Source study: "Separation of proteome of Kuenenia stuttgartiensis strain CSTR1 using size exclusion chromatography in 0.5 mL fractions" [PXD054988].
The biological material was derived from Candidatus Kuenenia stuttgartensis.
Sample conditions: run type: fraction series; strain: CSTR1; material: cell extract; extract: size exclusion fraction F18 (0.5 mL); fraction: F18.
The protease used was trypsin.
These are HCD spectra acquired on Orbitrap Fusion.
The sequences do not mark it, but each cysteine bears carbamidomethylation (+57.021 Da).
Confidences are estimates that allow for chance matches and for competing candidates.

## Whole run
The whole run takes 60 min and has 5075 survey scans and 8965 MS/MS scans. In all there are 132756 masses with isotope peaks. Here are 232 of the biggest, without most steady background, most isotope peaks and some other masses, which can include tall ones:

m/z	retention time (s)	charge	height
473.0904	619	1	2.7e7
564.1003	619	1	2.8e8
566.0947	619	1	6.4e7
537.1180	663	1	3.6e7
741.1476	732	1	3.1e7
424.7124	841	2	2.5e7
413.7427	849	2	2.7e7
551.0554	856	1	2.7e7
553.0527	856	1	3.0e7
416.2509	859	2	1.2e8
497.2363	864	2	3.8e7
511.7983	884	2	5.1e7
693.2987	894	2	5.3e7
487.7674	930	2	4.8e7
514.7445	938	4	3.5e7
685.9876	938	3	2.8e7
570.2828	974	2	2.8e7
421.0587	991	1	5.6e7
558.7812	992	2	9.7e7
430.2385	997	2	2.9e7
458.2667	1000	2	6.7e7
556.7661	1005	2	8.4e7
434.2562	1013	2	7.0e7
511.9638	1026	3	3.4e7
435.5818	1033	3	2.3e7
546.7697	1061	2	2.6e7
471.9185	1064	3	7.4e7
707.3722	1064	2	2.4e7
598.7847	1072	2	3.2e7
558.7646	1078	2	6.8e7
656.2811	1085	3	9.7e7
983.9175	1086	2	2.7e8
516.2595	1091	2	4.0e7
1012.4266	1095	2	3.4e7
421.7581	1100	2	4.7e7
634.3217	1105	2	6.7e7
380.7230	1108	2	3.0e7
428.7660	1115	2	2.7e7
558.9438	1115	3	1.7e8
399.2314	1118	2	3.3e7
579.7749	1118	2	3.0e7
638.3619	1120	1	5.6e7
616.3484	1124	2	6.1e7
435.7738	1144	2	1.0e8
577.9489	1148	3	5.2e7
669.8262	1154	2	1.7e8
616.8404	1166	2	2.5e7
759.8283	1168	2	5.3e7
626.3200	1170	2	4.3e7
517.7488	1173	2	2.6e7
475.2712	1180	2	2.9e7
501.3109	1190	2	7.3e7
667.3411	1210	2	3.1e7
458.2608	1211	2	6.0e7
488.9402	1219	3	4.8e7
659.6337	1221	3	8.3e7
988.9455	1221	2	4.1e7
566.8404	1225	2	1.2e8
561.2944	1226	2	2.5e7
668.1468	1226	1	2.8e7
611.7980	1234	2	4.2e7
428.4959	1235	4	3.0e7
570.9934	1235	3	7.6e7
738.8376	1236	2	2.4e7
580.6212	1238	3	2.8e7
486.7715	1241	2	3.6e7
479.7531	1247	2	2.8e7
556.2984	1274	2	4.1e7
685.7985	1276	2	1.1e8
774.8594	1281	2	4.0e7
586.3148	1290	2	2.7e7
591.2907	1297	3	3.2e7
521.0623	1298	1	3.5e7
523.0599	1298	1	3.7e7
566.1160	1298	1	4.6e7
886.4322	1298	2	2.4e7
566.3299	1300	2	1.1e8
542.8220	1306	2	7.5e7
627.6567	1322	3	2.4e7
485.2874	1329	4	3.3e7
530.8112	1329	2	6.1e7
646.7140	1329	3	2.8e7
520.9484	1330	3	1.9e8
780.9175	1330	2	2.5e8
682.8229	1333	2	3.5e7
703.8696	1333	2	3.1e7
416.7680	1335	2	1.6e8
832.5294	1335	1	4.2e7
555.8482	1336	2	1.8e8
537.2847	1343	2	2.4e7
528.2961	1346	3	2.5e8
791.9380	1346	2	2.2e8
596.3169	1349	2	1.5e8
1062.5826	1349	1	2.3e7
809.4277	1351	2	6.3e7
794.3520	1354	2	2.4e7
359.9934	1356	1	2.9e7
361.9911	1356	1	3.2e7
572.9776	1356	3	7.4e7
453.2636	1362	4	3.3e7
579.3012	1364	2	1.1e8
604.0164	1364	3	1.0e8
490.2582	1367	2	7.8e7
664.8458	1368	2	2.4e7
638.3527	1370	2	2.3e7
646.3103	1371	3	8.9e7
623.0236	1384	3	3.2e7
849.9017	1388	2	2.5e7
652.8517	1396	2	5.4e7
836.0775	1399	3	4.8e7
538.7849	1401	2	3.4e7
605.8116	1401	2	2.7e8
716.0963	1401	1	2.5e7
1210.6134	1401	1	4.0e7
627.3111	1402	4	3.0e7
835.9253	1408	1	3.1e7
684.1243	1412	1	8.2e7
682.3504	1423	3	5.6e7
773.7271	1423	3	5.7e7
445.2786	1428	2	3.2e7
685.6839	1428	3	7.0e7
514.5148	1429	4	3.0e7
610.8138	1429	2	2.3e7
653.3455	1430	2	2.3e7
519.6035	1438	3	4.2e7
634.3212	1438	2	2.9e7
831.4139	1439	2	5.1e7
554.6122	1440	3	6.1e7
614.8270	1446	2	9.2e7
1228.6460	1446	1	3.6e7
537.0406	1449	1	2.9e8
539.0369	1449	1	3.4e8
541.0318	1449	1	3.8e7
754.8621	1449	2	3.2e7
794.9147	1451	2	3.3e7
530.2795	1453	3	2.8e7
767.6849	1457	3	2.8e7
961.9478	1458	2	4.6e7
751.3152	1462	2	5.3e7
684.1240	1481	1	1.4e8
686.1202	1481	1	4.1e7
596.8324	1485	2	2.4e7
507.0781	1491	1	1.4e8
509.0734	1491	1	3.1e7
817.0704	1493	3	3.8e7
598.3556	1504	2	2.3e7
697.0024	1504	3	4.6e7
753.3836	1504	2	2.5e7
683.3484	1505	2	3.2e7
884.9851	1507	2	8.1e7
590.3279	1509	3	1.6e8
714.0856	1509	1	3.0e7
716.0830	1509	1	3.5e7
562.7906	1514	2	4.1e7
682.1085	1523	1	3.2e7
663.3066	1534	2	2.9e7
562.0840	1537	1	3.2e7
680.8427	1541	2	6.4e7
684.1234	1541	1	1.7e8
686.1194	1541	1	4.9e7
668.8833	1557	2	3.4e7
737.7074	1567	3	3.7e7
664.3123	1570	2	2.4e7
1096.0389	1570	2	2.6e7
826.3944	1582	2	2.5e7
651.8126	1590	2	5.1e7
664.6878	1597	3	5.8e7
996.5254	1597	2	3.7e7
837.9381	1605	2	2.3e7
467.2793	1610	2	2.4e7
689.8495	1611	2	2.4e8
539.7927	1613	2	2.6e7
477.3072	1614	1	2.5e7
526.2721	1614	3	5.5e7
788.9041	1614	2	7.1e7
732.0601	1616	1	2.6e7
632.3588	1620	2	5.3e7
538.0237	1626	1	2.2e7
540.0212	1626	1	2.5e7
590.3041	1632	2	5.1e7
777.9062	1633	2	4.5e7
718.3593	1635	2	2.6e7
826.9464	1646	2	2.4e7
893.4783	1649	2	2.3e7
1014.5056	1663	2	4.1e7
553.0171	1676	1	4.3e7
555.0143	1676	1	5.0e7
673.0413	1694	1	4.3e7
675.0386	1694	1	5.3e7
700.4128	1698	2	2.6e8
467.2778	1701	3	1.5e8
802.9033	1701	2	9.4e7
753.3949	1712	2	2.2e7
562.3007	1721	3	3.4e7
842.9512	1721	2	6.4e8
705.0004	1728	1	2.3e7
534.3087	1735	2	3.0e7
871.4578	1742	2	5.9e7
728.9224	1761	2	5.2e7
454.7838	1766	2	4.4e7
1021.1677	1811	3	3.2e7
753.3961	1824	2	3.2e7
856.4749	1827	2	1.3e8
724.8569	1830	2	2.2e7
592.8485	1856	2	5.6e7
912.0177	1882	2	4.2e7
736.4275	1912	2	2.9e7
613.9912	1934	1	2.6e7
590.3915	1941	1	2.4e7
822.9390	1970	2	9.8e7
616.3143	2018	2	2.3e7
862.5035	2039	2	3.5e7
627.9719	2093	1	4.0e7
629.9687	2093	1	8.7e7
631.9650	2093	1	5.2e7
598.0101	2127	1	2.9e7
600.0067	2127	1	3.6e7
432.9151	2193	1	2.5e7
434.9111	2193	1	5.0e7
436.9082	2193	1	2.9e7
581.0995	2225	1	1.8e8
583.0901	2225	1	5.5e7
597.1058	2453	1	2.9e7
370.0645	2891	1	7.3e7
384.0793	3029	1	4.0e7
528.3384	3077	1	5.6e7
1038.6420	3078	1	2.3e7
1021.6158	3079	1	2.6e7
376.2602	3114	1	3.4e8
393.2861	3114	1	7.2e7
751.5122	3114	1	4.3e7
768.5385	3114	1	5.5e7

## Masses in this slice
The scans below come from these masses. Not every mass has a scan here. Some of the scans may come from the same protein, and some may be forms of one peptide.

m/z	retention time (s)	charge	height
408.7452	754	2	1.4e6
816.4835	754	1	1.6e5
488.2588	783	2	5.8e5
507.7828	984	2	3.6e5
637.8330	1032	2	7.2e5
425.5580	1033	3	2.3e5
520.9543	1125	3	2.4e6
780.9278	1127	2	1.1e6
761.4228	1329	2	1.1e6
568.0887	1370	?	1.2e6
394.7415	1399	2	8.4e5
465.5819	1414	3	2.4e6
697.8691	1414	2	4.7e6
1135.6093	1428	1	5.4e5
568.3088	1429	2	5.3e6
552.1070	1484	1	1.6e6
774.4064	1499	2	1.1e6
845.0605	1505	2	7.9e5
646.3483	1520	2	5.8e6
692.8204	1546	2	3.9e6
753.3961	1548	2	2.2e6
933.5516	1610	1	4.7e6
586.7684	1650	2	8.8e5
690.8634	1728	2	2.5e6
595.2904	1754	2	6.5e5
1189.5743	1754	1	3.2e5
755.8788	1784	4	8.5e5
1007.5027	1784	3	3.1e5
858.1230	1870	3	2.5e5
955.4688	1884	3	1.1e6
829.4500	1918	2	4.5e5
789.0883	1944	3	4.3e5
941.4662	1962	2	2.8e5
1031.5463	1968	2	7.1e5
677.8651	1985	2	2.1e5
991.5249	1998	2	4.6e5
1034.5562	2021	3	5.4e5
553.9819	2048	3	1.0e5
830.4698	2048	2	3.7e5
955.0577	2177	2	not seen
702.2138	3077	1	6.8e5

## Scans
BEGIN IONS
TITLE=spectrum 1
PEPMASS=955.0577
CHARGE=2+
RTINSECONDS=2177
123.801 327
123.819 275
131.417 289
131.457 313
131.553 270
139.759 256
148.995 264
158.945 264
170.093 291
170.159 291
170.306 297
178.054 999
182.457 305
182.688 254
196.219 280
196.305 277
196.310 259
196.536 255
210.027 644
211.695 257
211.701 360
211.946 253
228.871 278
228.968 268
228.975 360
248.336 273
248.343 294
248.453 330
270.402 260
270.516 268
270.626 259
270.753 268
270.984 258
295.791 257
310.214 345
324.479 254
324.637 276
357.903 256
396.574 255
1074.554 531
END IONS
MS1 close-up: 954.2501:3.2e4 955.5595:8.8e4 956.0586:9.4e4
Assignments: {"y9+": 1074.554, "b3+": 310.214}
Possible sequences:
#1 LPVIVSLLPLTEQDMIK | doubtful, 30%
#2 anything else | leaning, 70%

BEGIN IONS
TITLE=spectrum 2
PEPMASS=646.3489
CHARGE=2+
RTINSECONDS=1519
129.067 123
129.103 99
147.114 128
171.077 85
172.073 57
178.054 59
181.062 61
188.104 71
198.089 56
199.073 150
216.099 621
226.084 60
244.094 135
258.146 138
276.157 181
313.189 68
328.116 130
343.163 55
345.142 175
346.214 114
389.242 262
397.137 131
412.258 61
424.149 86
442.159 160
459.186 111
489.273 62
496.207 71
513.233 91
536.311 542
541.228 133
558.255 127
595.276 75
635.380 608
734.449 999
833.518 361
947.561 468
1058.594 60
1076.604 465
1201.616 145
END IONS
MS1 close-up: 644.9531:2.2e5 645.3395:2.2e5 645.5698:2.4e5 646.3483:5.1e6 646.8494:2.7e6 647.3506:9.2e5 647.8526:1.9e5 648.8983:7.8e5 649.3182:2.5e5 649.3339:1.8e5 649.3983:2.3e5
Assignments: {"y1+": 147.114, "y2+": 276.157, "y3+": 389.242, "y4+": 536.311, "y5+": 635.380, "y6+": 734.449, "y7+": 833.518, "y8+": 947.561, "y9+": 1076.604, "b2+": 216.099, "b3+": 345.142, "b4+": 459.186, "b5+": 558.255, "y1-H2O+": 129.103, "y2-H2O+": 258.146, "y9-H2O+": 1058.594, "b2-H2O+": 198.089, "b2-NH3+": 199.073, "b3-NH3+": 328.116, "b4-NH3+": 442.159, "b5-NH3+": 541.228, "a2+": 188.104, "int NE-H2O": 226.084, "int NE": 244.094, "int NVV": 313.189, "int ENV": 343.163, "int VVF": 346.214, "int NVVV": 412.258, "int VFLE": 489.273}
Possible sequences:
#1 TNENVVVFLEK | confident, 99%

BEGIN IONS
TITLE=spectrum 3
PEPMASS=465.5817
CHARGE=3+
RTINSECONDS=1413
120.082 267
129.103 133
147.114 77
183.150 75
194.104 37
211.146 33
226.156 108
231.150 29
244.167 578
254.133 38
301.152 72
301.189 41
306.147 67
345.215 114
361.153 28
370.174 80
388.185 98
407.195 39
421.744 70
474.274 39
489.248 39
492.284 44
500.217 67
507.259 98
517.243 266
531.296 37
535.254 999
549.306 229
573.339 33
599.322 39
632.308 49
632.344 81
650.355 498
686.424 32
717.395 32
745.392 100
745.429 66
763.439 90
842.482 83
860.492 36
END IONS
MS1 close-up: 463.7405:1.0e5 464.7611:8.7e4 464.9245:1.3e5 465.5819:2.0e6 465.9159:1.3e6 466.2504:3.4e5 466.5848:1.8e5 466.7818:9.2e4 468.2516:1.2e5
Assignments: {"y1+": 147.114, "y2+": 244.167, "y3+": 345.215, "y4+": 492.284, "y5+": 549.306, "y6+": 650.355, "y7+": 763.439, "y8+": 860.492, "b3+": 301.152, "b4+": 388.185, "b5+": 535.254, "b6+": 632.308, "b7+": 745.392, "y1-H2O+": 129.103, "y2-H2O+": 226.156, "y4-H2O+": 474.274, "y5-H2O+": 531.296, "y6-H2O+": 632.344, "y7-H2O+": 745.429, "y8-H2O+": 842.482, "y8-H2O++": 421.744, "b4-H2O+": 370.174, "b5-H2O+": 517.243, "a5+": 507.259, "a7+": 717.395, "int PL-CO": 183.150, "int PL": 211.146, "int TGF": 306.147, "int TGFT": 407.195, "imm F": 120.082}
Possible sequences:
#1 KGDSFPLTGFTPK | confident, 99%

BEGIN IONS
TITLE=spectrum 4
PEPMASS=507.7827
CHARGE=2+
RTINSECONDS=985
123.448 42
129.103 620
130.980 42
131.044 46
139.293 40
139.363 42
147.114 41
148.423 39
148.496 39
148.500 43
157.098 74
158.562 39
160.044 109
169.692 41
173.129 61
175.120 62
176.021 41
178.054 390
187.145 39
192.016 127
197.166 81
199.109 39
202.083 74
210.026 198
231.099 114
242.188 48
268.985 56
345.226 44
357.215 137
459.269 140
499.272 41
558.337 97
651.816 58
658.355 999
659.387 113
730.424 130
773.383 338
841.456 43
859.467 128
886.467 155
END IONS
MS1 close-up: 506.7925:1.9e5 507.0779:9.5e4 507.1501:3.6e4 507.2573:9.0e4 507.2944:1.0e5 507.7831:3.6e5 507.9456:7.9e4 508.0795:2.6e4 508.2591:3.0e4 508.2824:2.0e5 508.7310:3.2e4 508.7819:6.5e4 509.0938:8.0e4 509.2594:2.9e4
Assignments: {"y1+": 175.120, "y3+": 345.226, "y6+": 658.355, "y7+": 773.383, "y8+": 886.467, "b2+": 242.188, "b3+": 357.215, "parent-NH3++": 499.272}
Possible sequences:
#1 KIDPSELGR | confident, 99%

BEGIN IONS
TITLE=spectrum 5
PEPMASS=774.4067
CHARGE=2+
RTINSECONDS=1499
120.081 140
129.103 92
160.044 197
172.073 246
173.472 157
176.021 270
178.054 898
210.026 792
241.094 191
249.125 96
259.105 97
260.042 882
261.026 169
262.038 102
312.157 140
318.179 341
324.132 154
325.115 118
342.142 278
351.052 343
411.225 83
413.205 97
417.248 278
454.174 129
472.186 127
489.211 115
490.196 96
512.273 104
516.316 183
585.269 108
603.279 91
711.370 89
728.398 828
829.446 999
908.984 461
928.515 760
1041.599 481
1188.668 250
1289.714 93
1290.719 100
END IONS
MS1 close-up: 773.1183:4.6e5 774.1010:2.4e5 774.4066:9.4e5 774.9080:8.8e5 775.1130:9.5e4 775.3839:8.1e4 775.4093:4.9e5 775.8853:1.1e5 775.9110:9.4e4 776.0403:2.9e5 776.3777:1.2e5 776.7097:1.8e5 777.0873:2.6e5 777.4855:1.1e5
Assignments: {"y3+": 318.179, "y4+": 417.248, "y5+": 516.316, "y7+": 728.398, "y8+": 829.446, "y9+": 928.515, "y10+": 1041.599, "y11+": 1188.668, "y12+": 1289.714, "b2+": 172.073, "b3+": 259.105, "y1-H2O+": 129.103, "y7-NH3+": 711.370, "b3-H2O+": 241.094, "b4-H2O+": 342.142, "b5-H2O+": 489.211, "b5-NH3+": 490.196, "b6-NH3+": 603.279, "int TF": 249.125, "int PDV": 312.157, "int PDVV": 411.225, "int VTPD": 413.205, "imm F": 120.081, "y12+ 13C": 1290.719}
Possible sequences:
#1 NGSTFLVTPDVVNGK | confident, 99%

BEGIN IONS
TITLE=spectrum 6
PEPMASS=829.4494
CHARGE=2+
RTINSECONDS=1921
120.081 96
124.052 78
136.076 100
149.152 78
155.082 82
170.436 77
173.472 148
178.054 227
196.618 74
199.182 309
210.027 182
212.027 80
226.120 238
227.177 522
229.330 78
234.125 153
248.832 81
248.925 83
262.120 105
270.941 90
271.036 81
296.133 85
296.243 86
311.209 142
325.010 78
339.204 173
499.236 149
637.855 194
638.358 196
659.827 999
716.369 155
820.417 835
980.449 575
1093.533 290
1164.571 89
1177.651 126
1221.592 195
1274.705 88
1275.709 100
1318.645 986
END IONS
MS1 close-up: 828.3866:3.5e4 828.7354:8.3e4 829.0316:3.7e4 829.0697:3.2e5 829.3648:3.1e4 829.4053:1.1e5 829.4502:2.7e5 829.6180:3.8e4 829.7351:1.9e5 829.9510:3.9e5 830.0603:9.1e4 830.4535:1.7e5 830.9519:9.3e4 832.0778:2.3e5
Assignments: {"y6+": 820.417, "y7+": 980.449, "y8+": 1093.533, "y9+": 1164.571, "y10+": 1221.592, "y11+": 1318.645, "y11++": 659.827, "y12++": 716.369, "b2+": 227.177, "a2+": 199.182, "int PG": 155.082, "int PGA": 226.120, "int LPGA": 339.204, "int PLCQ": 499.236, "imm F": 120.081}
Possible sequences:
#1 ILLPGALCPLCQFR | confident, 99%

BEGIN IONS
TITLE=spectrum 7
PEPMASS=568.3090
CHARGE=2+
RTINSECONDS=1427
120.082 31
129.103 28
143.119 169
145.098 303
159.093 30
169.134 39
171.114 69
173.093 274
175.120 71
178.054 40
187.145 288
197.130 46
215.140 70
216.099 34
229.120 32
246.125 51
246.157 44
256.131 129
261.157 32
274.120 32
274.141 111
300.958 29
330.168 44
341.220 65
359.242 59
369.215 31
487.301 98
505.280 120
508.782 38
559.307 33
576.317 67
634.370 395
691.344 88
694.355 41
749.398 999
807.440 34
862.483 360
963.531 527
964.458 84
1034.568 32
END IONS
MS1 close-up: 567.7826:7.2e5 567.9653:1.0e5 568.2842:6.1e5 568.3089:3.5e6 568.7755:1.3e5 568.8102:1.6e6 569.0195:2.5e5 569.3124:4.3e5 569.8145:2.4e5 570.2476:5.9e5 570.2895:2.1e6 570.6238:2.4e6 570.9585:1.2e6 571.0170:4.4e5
Assignments: {"y1+": 175.120, "y2+": 246.157, "y3+": 359.242, "y4+": 487.301, "y5+": 634.370, "y6+": 749.398, "y7+": 862.483, "y8+": 963.531, "y9+": 1034.568, "b2+": 173.093, "b3+": 274.141, "y9-H2O++": 508.782, "b3-H2O+": 256.131, "b4-H2O+": 369.215, "a2+": 145.098, "parent-H2O++": 559.307, "int TI-CO": 187.145, "int TI-H2O": 197.130, "int TI": 215.140, "int ID": 229.120, "int TID": 330.168, "imm F": 120.082}
Possible sequences:
#1 TATIDFQLAR | confident, 99%

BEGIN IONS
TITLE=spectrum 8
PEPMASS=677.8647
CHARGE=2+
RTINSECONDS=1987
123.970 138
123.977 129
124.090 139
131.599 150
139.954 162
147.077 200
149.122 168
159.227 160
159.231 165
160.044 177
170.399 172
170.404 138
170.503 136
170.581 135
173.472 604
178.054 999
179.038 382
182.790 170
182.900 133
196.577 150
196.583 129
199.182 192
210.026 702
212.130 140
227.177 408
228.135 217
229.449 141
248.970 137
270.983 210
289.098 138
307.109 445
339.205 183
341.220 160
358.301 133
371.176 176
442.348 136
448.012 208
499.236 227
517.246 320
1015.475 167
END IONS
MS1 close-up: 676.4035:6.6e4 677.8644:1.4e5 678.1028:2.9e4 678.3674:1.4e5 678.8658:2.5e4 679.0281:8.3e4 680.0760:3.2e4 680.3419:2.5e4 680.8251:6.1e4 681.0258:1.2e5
Compared with scan 6, this peptide measures about 303.17 Da lighter. Shared peaks include scan 6's b2+. Moved by the same mass: that scan's y6+ to 517.246 (y4+ here), y11+ to 1015.475 (y9+ here).
Assignments: {"y1+": 147.077, "y2+": 307.109, "y4+": 517.246, "y9+": 1015.475, "b2+": 227.177, "y2-H2O+": 289.098, "y4-H2O+": 499.236, "a2+": 199.182}
Possible sequences:
#1 ILLPGALCPLCQ | fairly confident, 85%
#2 anything else | doubtful, 15%

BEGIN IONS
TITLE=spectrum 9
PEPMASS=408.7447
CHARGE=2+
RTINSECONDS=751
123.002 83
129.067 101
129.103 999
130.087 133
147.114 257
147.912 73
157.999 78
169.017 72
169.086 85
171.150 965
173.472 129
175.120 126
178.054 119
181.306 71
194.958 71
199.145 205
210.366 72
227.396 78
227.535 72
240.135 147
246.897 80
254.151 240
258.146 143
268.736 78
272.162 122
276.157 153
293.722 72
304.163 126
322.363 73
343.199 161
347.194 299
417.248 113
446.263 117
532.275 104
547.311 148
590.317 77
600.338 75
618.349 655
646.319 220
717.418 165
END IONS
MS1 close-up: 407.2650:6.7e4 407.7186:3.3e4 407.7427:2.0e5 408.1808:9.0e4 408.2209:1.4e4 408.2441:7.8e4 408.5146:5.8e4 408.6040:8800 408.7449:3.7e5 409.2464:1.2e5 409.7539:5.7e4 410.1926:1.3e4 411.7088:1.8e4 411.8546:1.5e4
Assignments: {"y1+": 147.114, "y2+": 276.157, "y3+": 347.194, "y4+": 446.263, "y5+": 547.311, "y6+": 618.349, "y7+": 717.418, "b2+": 199.145, "y1-H2O+": 129.103, "y1-NH3+": 130.087, "y2-H2O+": 258.146, "y6-H2O+": 600.338, "a2+": 171.150, "int VAT-H2O": 254.151, "int VAT": 272.162, "int ATVA": 343.199}
Possible sequences:
#1 VVATVAEK | confident, 99%

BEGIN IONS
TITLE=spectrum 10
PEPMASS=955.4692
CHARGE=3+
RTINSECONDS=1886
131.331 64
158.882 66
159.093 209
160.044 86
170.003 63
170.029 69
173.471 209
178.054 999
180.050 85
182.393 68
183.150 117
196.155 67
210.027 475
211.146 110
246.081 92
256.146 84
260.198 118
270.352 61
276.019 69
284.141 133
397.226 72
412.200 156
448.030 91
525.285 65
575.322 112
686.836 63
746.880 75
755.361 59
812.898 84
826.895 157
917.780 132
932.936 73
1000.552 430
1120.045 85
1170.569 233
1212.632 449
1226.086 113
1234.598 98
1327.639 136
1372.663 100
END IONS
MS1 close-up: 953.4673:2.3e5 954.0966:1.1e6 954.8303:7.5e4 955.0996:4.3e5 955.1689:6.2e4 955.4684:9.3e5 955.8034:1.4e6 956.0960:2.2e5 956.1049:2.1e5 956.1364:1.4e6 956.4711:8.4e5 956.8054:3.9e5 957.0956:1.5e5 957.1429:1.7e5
Assignments: {"y2+": 260.198, "y4+": 575.322, "y9+": 1000.552, "y11+": 1212.632, "y12+": 1372.663, "y12++": 686.836, "y13++": 755.361, "y20++": 1120.045, "y21++": 1170.569, "y22++": 1234.598, "y23++": 1327.639, "y24+++": 917.780, "b2+": 211.146, "b3+": 397.226, "b4+": 525.285, "b13++": 746.880, "b14++": 826.895, "b16++": 932.936, "y22-NH3++": 1226.086, "a2+": 183.150, "int PW-CO": 256.146, "int PW": 284.141, "int PWQ": 412.200, "imm W": 159.093}
Possible sequences:
#1 LPWQTSEDTLLAHCPDPTGAVWELK | fairly confident, 90%

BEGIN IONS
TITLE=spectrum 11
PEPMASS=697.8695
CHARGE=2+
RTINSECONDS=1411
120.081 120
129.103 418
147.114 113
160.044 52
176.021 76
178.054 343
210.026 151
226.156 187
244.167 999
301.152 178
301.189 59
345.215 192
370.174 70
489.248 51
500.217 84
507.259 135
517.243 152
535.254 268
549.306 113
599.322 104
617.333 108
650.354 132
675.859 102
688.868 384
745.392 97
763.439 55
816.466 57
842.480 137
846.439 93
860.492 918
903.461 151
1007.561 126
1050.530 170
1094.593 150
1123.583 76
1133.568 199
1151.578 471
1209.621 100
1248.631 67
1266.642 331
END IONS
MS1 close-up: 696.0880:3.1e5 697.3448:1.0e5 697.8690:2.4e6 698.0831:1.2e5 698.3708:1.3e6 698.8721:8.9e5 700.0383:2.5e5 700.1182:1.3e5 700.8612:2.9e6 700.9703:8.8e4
The same neutral mass as scan 3, in a different charge state and at about the same time. The peaks in common include that scan's b7+, y1+, y2+, y3+, y5+, y6+, y7+ and y8+.
Assignments: {"y1+": 147.114, "y2+": 244.167, "y3+": 345.215, "y5+": 549.306, "y6+": 650.354, "y7+": 763.439, "y8+": 860.492, "y9+": 1007.561, "y10+": 1094.593, "y11+": 1209.621, "y12+": 1266.642, "b3+": 301.152, "b5+": 535.254, "b7+": 745.392, "b8+": 846.439, "b9+": 903.461, "b10+": 1050.530, "b11+": 1151.578, "b12+": 1248.631, "y1-H2O+": 129.103, "y2-H2O+": 226.156, "y8-H2O+": 842.480, "b4-H2O+": 370.174, "b5-H2O+": 517.243, "b11-H2O+": 1133.568, "a5+": 507.259, "a11+": 1123.583, "parent-H2O++": 688.868, "int PLTGFT": 617.333, "imm F": 120.081}
Possible sequences:
#1 KGDSFPLTGFTPK | confident, 99%

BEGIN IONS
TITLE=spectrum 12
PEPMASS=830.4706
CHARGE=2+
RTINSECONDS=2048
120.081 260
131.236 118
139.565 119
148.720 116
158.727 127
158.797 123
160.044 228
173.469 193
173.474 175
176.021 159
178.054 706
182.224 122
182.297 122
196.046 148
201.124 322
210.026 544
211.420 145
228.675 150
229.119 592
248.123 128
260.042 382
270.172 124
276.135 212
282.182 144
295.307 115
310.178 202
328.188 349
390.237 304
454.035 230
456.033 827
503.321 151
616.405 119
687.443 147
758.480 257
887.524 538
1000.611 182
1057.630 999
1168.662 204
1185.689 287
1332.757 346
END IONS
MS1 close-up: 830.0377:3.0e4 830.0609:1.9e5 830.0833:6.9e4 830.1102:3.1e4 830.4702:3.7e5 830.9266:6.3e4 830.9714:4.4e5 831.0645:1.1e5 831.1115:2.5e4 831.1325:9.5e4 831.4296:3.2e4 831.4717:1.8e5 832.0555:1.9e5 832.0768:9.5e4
Assignments: {"y4+": 390.237, "y5+": 503.321, "y6+": 616.405, "y7+": 687.443, "y8+": 758.480, "y9+": 887.524, "y10+": 1000.611, "y11+": 1057.630, "y12+": 1185.689, "y13+": 1332.757, "b2+": 229.119, "b3+": 328.188, "y12-NH3+": 1168.662, "b3-H2O+": 310.178, "a2+": 201.124, "int FQ": 276.135, "imm F": 120.081}
Possible sequences:
#1 EVVFQGIEAALITAAK | confident, 99%

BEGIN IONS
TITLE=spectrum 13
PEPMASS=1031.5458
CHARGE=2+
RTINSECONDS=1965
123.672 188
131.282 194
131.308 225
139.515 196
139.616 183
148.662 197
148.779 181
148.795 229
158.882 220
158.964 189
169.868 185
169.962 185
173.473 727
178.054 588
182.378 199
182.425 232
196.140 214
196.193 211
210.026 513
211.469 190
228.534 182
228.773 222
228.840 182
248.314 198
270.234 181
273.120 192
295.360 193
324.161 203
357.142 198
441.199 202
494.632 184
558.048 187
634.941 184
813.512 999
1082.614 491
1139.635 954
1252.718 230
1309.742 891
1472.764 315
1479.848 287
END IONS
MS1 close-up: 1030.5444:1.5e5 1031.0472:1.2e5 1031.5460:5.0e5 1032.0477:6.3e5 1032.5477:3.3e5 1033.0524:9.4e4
Assignments: {"y7+": 813.512, "y10+": 1082.614, "y11+": 1139.635, "y12+": 1252.718, "y13+": 1309.742, "y15+": 1479.848, "b3+": 273.120}
Possible sequences:
#1 TGNFYGIGLGPGDPELLTIK | fairly confident, 90%

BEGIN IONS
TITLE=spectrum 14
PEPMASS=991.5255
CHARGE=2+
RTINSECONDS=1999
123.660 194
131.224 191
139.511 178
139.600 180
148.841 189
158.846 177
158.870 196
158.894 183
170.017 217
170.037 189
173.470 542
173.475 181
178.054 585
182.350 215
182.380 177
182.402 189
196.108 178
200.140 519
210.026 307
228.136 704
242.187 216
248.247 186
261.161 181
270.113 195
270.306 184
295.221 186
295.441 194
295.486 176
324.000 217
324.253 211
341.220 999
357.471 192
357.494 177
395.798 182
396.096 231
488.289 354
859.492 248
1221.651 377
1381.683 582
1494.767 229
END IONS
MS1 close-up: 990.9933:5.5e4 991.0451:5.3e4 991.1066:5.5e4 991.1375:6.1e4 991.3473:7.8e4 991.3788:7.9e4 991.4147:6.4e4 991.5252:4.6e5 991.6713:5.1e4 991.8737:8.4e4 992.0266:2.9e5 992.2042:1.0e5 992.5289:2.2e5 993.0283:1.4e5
Assignments: {"y8+": 859.492, "y12+": 1221.651, "y13+": 1381.683, "y14+": 1494.767, "b2+": 228.136, "b3+": 341.220, "b4+": 488.289, "y2-H2O+": 242.187, "a2+": 200.140}
Possible sequences:
#1 NILFICGGTFSGVNEIIK | fairly confident, 90%

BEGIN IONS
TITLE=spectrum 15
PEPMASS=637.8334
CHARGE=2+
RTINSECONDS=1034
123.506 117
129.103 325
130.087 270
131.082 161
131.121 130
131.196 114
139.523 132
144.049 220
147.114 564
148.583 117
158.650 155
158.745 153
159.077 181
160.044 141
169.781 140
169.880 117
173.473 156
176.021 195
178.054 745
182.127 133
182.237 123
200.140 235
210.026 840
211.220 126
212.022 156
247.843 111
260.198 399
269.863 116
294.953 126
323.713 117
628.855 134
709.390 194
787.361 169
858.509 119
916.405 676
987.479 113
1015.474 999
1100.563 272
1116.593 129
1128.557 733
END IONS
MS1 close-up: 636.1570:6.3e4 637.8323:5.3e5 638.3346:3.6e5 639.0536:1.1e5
Assignments: {"y1+": 147.114, "y2+": 260.198, "y7+": 858.509, "y9+": 1116.593, "b2+": 159.077, "b7+": 787.361, "b8+": 916.405, "b9+": 1015.474, "b10+": 1128.557, "y1-H2O+": 129.103, "y1-NH3+": 130.087, "a2+": 131.082, "a9+": 987.479, "a10+": 1100.563}
Possible sequences:
#1 SAEEVRDEVLK | confident, 98%

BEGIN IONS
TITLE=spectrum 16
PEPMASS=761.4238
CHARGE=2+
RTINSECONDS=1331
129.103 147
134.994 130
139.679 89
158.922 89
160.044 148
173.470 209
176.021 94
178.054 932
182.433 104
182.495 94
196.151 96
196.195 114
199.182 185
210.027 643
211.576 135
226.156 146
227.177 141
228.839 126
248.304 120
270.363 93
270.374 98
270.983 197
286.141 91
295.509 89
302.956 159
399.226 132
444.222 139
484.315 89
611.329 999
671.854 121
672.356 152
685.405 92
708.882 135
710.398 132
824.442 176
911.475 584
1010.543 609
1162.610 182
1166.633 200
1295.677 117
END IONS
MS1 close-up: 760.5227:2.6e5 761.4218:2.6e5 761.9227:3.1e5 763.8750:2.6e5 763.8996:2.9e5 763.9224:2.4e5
Assignments: {"y6+": 611.329, "y7+": 710.398, "y8+": 824.442, "y9+": 911.475, "y10+": 1010.543, "y12+": 1166.633, "y13+": 1295.677, "b2+": 227.177, "a2+": 199.182, "int EGV": 286.141, "int LEGV": 399.226}
Possible sequences:
#1 ILEGVVSNVPPQGGR | confident, 99%

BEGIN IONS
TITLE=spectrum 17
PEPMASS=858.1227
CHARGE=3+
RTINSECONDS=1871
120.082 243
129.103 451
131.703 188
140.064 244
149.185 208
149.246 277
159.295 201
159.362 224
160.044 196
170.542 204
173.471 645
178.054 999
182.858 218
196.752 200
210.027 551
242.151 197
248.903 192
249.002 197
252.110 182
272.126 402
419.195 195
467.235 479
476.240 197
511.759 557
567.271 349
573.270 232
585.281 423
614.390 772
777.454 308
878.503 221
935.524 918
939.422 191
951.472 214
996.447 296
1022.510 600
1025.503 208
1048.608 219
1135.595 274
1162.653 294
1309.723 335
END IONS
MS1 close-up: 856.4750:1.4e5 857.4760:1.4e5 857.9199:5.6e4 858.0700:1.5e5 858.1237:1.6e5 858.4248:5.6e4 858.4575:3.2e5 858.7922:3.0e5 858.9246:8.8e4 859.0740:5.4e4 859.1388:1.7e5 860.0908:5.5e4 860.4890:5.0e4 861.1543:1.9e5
Assignments: {"y6+": 614.390, "y7+": 777.454, "y8+": 878.503, "y9+": 935.524, "y10+": 1048.608, "y11+": 1162.653, "y12+": 1309.723, "b2+": 252.110, "b5+": 585.281, "b9+": 951.472, "b9++": 476.240, "b10+": 1022.510, "b10++": 511.759, "b11+": 1135.595, "y1-H2O+": 129.103, "b5-H2O+": 567.271, "b9-H2O++": 467.235, "int LQ": 242.151, "int GTYP": 419.195, "imm F": 120.082}
Possible sequences:
#1 HNVFSPPTAALQFNLGTYPTGVIK | confident, 99%

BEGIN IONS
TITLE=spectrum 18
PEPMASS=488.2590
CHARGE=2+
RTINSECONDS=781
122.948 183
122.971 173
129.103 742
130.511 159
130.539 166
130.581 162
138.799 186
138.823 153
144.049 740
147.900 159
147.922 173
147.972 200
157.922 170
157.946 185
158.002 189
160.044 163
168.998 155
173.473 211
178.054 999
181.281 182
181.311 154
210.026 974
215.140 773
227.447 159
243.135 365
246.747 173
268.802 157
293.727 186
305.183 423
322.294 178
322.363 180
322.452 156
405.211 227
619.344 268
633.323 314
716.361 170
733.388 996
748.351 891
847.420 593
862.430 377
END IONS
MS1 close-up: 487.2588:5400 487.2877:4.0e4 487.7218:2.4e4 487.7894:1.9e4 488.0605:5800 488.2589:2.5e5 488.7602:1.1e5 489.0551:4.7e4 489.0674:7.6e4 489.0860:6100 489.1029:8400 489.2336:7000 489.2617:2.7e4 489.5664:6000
Assignments: {"y3+": 305.183, "y7+": 619.344, "y8+": 733.388, "y9+": 862.430, "b2+": 243.135, "y1-H2O+": 129.103, "y8-NH3+": 716.361, "a2+": 215.140}
Possible sequences:
#1 IENGGSITGK | fairly confident, 90%

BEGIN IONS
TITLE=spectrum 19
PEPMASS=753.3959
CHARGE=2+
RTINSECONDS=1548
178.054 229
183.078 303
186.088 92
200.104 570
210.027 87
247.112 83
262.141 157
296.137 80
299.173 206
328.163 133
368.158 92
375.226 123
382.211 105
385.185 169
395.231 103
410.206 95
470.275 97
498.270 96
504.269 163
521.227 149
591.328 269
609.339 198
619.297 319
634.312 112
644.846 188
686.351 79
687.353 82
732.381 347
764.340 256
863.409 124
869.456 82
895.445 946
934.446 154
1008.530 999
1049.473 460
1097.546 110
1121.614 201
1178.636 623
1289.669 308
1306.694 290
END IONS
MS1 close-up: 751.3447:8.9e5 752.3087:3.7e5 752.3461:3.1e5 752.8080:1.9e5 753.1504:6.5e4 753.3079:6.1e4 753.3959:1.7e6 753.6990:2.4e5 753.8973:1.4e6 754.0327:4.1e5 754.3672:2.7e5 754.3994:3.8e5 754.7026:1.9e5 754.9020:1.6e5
Assignments: {"y2+": 262.141, "y3+": 375.226, "y4+": 504.269, "y5+": 619.297, "y6+": 732.381, "y7+": 895.445, "y8+": 1008.530, "y9+": 1121.614, "y10+": 1178.636, "y11+": 1306.694, "b2+": 200.104, "b3+": 328.163, "b4+": 385.185, "b5+": 498.270, "y11-NH3+": 1289.669, "y11-H2O++": 644.846, "b2-NH3+": 183.078, "b4-NH3+": 368.158, "a5+": 470.275, "int QG": 186.088, "int QGI": 299.173, "int YIDE": 521.227}
Possible sequences:
#1 AQQGIIYIDEIDK | confident, 99%

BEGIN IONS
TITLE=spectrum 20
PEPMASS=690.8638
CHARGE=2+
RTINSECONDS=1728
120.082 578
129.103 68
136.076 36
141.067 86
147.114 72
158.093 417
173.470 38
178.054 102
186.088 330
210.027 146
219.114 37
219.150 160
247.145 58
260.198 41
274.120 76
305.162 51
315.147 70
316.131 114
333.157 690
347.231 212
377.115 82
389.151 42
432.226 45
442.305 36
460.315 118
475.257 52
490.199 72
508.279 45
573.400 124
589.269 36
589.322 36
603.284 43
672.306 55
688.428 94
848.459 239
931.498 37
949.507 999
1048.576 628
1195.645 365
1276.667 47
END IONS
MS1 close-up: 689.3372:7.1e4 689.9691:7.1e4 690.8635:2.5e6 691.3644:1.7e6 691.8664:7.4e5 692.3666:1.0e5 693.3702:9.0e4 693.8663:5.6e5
Assignments: {"y1+": 147.114, "y2+": 260.198, "y3+": 347.231, "y4+": 460.315, "y5+": 573.400, "y6+": 688.428, "y7+": 848.459, "y8+": 949.507, "y8++": 475.257, "y9+": 1048.576, "y10+": 1195.645, "b2+": 186.088, "b3+": 333.157, "b4+": 432.226, "y1-H2O+": 129.103, "y4-H2O+": 442.305, "y8-H2O+": 931.498, "y10-H2O++": 589.322, "b3-H2O+": 315.147, "b3-NH3+": 316.131, "a2+": 158.093, "a3+": 305.162, "int AF": 219.114, "int FV-CO": 219.150, "int FV": 247.145, "int TCD": 377.115, "int CDL": 389.151, "int TCDL": 490.199, "imm F": 120.082}
Possible sequences:
#1 NAFVTCDLLSLK | confident, 99%

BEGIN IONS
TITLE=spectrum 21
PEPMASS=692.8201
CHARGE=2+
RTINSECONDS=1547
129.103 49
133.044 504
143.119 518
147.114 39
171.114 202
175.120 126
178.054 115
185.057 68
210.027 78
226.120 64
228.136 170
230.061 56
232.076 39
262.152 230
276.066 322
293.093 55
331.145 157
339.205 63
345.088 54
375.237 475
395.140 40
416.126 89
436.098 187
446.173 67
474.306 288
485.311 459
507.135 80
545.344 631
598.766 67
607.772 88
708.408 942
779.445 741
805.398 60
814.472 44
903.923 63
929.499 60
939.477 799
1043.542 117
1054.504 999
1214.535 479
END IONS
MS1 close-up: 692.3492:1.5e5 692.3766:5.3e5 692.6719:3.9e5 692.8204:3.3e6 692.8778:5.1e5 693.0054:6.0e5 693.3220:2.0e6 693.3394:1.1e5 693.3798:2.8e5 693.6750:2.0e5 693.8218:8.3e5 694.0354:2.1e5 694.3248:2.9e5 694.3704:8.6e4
Assignments: {"y1+": 175.120, "y2+": 262.152, "y3+": 375.237, "y4+": 474.306, "y5+": 545.344, "y6+": 708.408, "y7+": 779.445, "y8+": 939.477, "y9+": 1054.504, "y10+": 1214.535, "y10++": 607.772, "b2+": 171.114, "b3+": 331.145, "b4+": 446.173, "y10-H2O++": 598.766, "a2+": 143.119, "int CA": 232.076, "int CD": 276.066, "int CAY": 395.140, "int CDC": 436.098, "int CDCA": 507.135, "imm C(cam)": 133.044}
Possible sequences:
#1 GLCDCAYAVLSR | confident, 99%

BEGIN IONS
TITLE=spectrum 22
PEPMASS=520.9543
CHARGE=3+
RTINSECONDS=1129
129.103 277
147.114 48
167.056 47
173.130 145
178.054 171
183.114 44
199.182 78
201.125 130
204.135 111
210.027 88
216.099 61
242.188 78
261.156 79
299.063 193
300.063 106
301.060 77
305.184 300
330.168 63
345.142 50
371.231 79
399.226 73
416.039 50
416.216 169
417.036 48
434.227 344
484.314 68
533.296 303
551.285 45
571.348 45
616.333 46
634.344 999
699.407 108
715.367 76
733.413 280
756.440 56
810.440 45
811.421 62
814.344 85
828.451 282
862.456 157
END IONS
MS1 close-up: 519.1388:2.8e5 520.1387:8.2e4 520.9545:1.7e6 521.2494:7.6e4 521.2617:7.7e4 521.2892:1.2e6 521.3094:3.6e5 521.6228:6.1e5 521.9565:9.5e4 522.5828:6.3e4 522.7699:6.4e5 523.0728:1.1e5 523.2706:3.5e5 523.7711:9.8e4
Assignments: {"y1+": 147.114, "y2+": 204.135, "y3+": 305.184, "y4+": 434.227, "y5+": 533.296, "y6+": 634.344, "y7+": 733.413, "y8+": 862.456, "b2+": 242.188, "b3+": 371.231, "b4+": 484.314, "b5+": 571.348, "b6+": 699.407, "b7+": 828.451, "y1-H2O+": 129.103, "y4-H2O+": 416.216, "y6-H2O+": 616.333, "b7-H2O+": 810.440, "b7-NH3+": 811.421, "int LS-CO": 173.130, "int LS-H2O": 183.114, "int LS": 201.125, "int SQ": 216.099, "int ELS": 330.168, "int SQE": 345.142}
Possible sequences:
#1 LKELSQEVTVETGK | confident, 99%

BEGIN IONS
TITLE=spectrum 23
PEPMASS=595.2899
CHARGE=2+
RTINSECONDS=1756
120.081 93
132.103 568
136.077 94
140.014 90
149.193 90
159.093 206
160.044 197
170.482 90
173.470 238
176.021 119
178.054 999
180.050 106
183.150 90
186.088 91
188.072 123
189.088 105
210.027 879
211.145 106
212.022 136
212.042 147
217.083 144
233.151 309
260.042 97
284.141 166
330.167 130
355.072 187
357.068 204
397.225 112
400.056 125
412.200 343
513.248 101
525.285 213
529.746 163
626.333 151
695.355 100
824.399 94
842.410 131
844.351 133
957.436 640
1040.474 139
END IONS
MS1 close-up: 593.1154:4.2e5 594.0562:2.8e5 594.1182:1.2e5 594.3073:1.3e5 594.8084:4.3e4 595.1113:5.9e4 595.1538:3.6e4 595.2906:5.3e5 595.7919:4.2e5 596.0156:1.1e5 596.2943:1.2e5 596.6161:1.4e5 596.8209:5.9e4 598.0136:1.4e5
Against scan 10, this peptide measures about 1674.82 Da lighter. Shared peaks include that scan's b2+, b3+ and b4+.
Assignments: {"y1+": 132.103, "y2+": 233.151, "b2+": 211.145, "b3+": 397.225, "b4+": 525.285, "b5+": 626.333, "b7+": 842.410, "b8+": 957.436, "y3-H2O+": 330.167, "b6-H2O+": 695.355, "b7-H2O+": 824.399, "b9-H2O+": 1040.474, "a2+": 183.150, "int PWQ": 412.200, "int PWQT": 513.248, "imm W": 159.093}
Possible sequences:
#1 LPWQTSEDTL | confident, 98%

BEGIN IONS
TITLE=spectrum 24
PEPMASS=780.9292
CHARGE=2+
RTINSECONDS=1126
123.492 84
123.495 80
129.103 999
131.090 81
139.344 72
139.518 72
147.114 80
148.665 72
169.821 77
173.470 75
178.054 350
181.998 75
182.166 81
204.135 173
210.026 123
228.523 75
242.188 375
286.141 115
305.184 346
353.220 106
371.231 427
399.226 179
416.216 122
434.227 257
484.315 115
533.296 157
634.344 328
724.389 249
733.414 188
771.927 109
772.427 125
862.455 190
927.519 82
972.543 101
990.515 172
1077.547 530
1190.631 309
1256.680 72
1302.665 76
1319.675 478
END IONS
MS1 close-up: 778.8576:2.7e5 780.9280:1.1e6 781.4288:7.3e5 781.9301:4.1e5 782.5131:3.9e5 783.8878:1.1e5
The same neutral mass as scan 22, in a different charge state and at about the same time. The peaks in common include that scan's y1+, y2+, y3+, y4+, y5+, y6+, y7+ and y8+.
Assignments: {"y1+": 147.114, "y2+": 204.135, "y3+": 305.184, "y4+": 434.227, "y5+": 533.296, "y6+": 634.344, "y7+": 733.414, "y8+": 862.455, "y9+": 990.515, "y10+": 1077.547, "y11+": 1190.631, "y12+": 1319.675, "y13++": 724.389, "b2+": 242.188, "b3+": 371.231, "b4+": 484.315, "b8+": 927.519, "b11+": 1256.680, "y1-H2O+": 129.103, "y4-H2O+": 416.216, "b3-H2O+": 353.220, "parent-H2O++": 771.927, "parent-H2O++ 13C": 772.427}
Possible sequences:
#1 LKELSQEVTVETGK | confident, 99%

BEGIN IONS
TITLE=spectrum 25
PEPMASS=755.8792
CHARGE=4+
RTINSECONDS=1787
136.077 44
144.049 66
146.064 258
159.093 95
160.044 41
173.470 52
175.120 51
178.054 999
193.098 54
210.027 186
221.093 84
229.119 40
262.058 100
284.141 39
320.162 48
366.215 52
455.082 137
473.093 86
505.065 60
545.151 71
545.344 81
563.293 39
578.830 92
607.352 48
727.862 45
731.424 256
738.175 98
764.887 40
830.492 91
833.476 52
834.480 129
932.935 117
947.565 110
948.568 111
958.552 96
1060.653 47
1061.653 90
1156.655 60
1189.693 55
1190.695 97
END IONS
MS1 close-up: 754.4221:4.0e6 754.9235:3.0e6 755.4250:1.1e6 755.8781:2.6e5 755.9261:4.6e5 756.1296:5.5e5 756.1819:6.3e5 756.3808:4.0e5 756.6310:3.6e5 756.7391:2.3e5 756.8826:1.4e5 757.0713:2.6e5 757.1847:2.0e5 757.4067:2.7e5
Against scan 10, the neutral mass is about 156.10 Da heavier. Shared peaks include scan 10's b16++. Shifted by that mass, divided by the ion's charge: scan 10's y4+ to 731.424 (y5+ here), y9+ to 1156.655 (y10+ here), y12++ to 764.887 (y13++ here).
Assignments: {"y1+": 175.120, "y4+": 545.344, "y5+": 731.424, "y5++": 366.215, "y6+": 830.492, "y8+": 958.552, "y10+": 1156.655, "y10++": 578.830, "y13++": 764.887, "b16++": 932.935, "imm W": 159.093}
Possible sequences:
#1 LPWQTSEDTLLAHCPDPTGAVWELKR | fairly confident, 90%

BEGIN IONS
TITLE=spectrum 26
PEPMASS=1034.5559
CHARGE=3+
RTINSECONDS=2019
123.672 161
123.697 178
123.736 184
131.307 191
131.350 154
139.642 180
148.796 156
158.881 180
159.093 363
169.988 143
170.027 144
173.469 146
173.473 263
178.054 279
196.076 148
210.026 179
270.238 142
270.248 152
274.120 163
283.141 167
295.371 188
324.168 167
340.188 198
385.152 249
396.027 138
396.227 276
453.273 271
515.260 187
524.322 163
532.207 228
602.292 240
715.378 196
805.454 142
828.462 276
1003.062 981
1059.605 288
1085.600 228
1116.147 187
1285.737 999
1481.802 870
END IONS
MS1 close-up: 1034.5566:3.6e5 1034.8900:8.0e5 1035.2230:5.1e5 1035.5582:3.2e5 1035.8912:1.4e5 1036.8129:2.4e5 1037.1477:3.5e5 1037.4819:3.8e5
Assignments: {"y4+": 515.260, "y5+": 602.292, "y6+": 715.378, "y7+": 828.462, "y10+": 1085.600, "y14+": 1481.802, "y15++": 805.454, "y19++": 1003.062, "y20++": 1059.605, "y21++": 1116.147, "y24++": 1285.737, "b2+": 274.120, "b4+": 532.207, "b3-H2O+": 385.152, "int PNA": 283.141, "int PEL": 340.188, "int LPNA": 396.227, "int PELL": 453.273, "int PNALK": 524.322, "imm W": 159.093}
Possible sequences:
#1 WSEEPELLLPNALKPAEVSGIILSPENR | fairly confident, 90%

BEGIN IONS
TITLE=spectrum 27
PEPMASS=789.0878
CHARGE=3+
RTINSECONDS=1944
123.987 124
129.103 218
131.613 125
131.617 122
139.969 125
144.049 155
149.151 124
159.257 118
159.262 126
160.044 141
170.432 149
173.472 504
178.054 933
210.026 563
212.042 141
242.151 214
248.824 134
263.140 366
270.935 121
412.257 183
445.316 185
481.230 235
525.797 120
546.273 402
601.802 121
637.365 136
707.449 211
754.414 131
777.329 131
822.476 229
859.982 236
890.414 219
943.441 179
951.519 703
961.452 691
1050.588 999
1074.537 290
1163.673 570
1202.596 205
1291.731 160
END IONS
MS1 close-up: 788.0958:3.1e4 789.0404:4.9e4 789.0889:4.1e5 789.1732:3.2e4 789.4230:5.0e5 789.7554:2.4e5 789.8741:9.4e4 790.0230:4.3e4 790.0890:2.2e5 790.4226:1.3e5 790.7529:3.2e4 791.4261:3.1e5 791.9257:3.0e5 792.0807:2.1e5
Assignments: {"y4+": 445.316, "y6+": 707.449, "y7+": 822.476, "y8+": 951.519, "y9+": 1050.588, "y9++": 525.797, "y10+": 1163.673, "y11+": 1291.731, "b7+": 777.329, "b8+": 890.414, "b9+": 961.452, "b9++": 481.230, "b10+": 1074.537, "b11+": 1202.596, "b11++": 601.802, "y1-H2O+": 129.103, "y11-H2O++": 637.365, "b9-H2O+": 943.441, "int LQ": 242.151, "int YV": 263.140}
Possible sequences:
#1 SDTKEESLALQIVEDYVGLKK | confident, 99%

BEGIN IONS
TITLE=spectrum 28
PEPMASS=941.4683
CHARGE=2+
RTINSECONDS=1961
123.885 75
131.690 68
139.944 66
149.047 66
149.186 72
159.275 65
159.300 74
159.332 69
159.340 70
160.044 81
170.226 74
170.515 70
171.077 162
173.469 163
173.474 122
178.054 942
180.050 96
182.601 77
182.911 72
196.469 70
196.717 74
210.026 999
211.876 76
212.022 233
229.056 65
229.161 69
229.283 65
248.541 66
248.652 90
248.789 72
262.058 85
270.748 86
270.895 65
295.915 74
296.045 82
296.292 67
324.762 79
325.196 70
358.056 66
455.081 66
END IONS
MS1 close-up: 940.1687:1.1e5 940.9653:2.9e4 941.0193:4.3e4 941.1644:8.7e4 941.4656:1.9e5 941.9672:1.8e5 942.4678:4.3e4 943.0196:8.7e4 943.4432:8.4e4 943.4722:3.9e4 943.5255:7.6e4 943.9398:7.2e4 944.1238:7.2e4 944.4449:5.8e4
Assignments: no assignments
Possible sequences: unidentified

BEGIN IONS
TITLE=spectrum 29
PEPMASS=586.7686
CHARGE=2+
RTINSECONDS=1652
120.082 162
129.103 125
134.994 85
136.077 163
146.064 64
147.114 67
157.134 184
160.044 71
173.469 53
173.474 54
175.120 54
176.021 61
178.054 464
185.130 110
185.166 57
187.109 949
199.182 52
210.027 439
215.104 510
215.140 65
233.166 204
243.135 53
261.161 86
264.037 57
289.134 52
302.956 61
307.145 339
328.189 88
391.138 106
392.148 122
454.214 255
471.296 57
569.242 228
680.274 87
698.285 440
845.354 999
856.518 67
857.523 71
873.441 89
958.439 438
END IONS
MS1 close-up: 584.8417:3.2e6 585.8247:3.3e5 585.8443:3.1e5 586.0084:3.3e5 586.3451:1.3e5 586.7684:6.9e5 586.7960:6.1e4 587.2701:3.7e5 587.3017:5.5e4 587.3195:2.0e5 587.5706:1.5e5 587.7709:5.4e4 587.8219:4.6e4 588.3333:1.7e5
Assignments: {"y1+": 147.114, "y2+": 307.145, "y3+": 454.214, "y4+": 569.242, "y5+": 698.285, "y6+": 845.354, "y7+": 958.439, "b2+": 215.104, "b3+": 328.189, "y1-H2O+": 129.103, "y2-H2O+": 289.134, "y5-H2O+": 680.274, "a2+": 187.109, "int IF-CO": 233.166, "int IF": 261.161, "int FED": 392.148, "imm F": 120.082}
Possible sequences:
#1 DVIFEDFCK | confident, 99%

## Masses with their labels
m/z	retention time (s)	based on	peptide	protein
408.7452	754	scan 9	VVATVAEK	TIGR04076 family protein (Q1PY40)
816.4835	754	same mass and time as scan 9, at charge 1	VVATVAEK	TIGR04076 family protein (Q1PY40)
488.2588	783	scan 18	IENGGSITGK	Rhamnogalacturonan lyase domain-containing protein (Q1PZD9)
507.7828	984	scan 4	KIDPSELGR	nusA
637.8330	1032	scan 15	SAEEVRDEVLK	cobI
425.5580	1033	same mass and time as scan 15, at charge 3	SAEEVRDEVLK	cobI
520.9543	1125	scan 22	LKELSQEVTVETGK	Rhamnogalacturonan lyase domain-containing protein (Q1PZD9)
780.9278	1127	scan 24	LKELSQEVTVETGK	Rhamnogalacturonan lyase domain-containing protein (Q1PZD9)
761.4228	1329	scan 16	ILEGVVSNVPPQGGR	ClpX
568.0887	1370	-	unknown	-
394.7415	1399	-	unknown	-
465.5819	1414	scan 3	KGDSFPLTGFTPK	TIGR04076 family protein (Q1PY40)
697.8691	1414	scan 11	KGDSFPLTGFTPK	TIGR04076 family protein (Q1PY40)
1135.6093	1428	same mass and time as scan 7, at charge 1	TATIDFQLAR	Rhamnogalacturonan lyase domain-containing protein (Q1PZD9)
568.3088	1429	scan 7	TATIDFQLAR	Rhamnogalacturonan lyase domain-containing protein (Q1PZD9)
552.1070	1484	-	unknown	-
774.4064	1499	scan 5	NGSTFLVTPDVVNGK	ClpX
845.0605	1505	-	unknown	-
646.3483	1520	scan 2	TNENVVVFLEK	Rhamnogalacturonan lyase domain-containing protein (Q1PZD9)
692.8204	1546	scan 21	GLCDCAYAVLSR	TIGR04076 family protein (Q1PY40)
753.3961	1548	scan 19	AQQGIIYIDEIDK	ClpX
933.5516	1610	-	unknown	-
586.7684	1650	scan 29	DVIFEDFCK	nusA
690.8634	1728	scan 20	NAFVTCDLLSLK	cobI
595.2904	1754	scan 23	LPWQTSEDTL	TIGR04076 family protein (Q1PY40)
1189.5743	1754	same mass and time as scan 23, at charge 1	LPWQTSEDTL	TIGR04076 family protein (Q1PY40)
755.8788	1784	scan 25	LPWQTSEDTLLAHCPDPTGAVWELKR	TIGR04076 family protein (Q1PY40)
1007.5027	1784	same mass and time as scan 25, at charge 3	LPWQTSEDTLLAHCPDPTGAVWELKR	TIGR04076 family protein (Q1PY40)
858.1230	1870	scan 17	HNVFSPPTAALQFNLGTYPTGVIK	Rhamnogalacturonan lyase domain-containing protein (Q1PZD9)
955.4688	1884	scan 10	LPWQTSEDTLLAHCPDPTGAVWELK	TIGR04076 family protein (Q1PY40)
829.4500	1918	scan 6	ILLPGALCPLCQFR	Uncharacterized protein (Q1PZD7)
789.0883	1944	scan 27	SDTKEESLALQIVEDYVGLKK	cobI
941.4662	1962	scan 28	unknown	-
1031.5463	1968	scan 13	TGNFYGIGLGPGDPELLTIK	cobI
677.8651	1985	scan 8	ILLPGALCPLCQ	Uncharacterized protein (Q1PZD7)
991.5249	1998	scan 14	NILFICGGTFSGVNEIIK	ClpX
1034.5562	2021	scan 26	WSEEPELLLPNALKPAEVSGIILSPENR	nusA
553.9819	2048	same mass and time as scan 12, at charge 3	EVVFQGIEAALITAAK	nusA
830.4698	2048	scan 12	EVVFQGIEAALITAAK	nusA
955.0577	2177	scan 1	LPVIVSLLPLTEQDMIK (only a guess)	ClpX, if the peptide is right
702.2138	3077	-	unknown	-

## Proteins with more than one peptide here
- Scans 2, 7, 17, 18, 22 and 24: 5 peptides of Rhamnogalacturonan lyase domain-containing protein (kustd1699, Q1PZD9, Kuenenia stuttgartiensis). These scans cover residues 83-92, 100-110, 155-178 and 238-261 of its 263 residues.
- Scans 3, 9, 10, 11, 21, 23 and 25: 6 peptides of TIGR04076 family protein (KsCSTR_02870, Q1PY40, Kuenenia stuttgartiensis). These scans cover residues 10-17, 25-49 and 60-85 of its 97 residues.
- Scans 4, 12, 26 and 29: 4 peptides of Transcription termination/antitermination protein NusA (nusA, Q1Q1G4, Kuenenia stuttgartiensis). These scans cover residues 22-37, 65-73, 93-101 and 244-271 of its 357 residues.
- Scans 5, 14, 16 and 19: 4 peptides of ATP-dependent Clp protease ATP-binding subunit ClpX (ClpX, Q1PWN7, Kuenenia stuttgartiensis). These scans cover residues 176-188, 214-228, 242-259 and 394-408 of its 420 residues. Scan 1 may belong here too.
- Scans 6 and 8: 2 peptides of Uncharacterized protein (KSMBR1_1456, Q1PZD7, Kuenenia stuttgartiensis). These scans cover residues 259-272 of its 322 residues.
- Scans 13, 15, 20 and 27: 4 peptides of Cobalt-precorrin-2 C20-methyltransferase (cobI, Q1Q3R7, Kuenenia stuttgartiensis). These scans cover residues 3-22, 38-58, 80-90 and 208-219 of its 240 residues.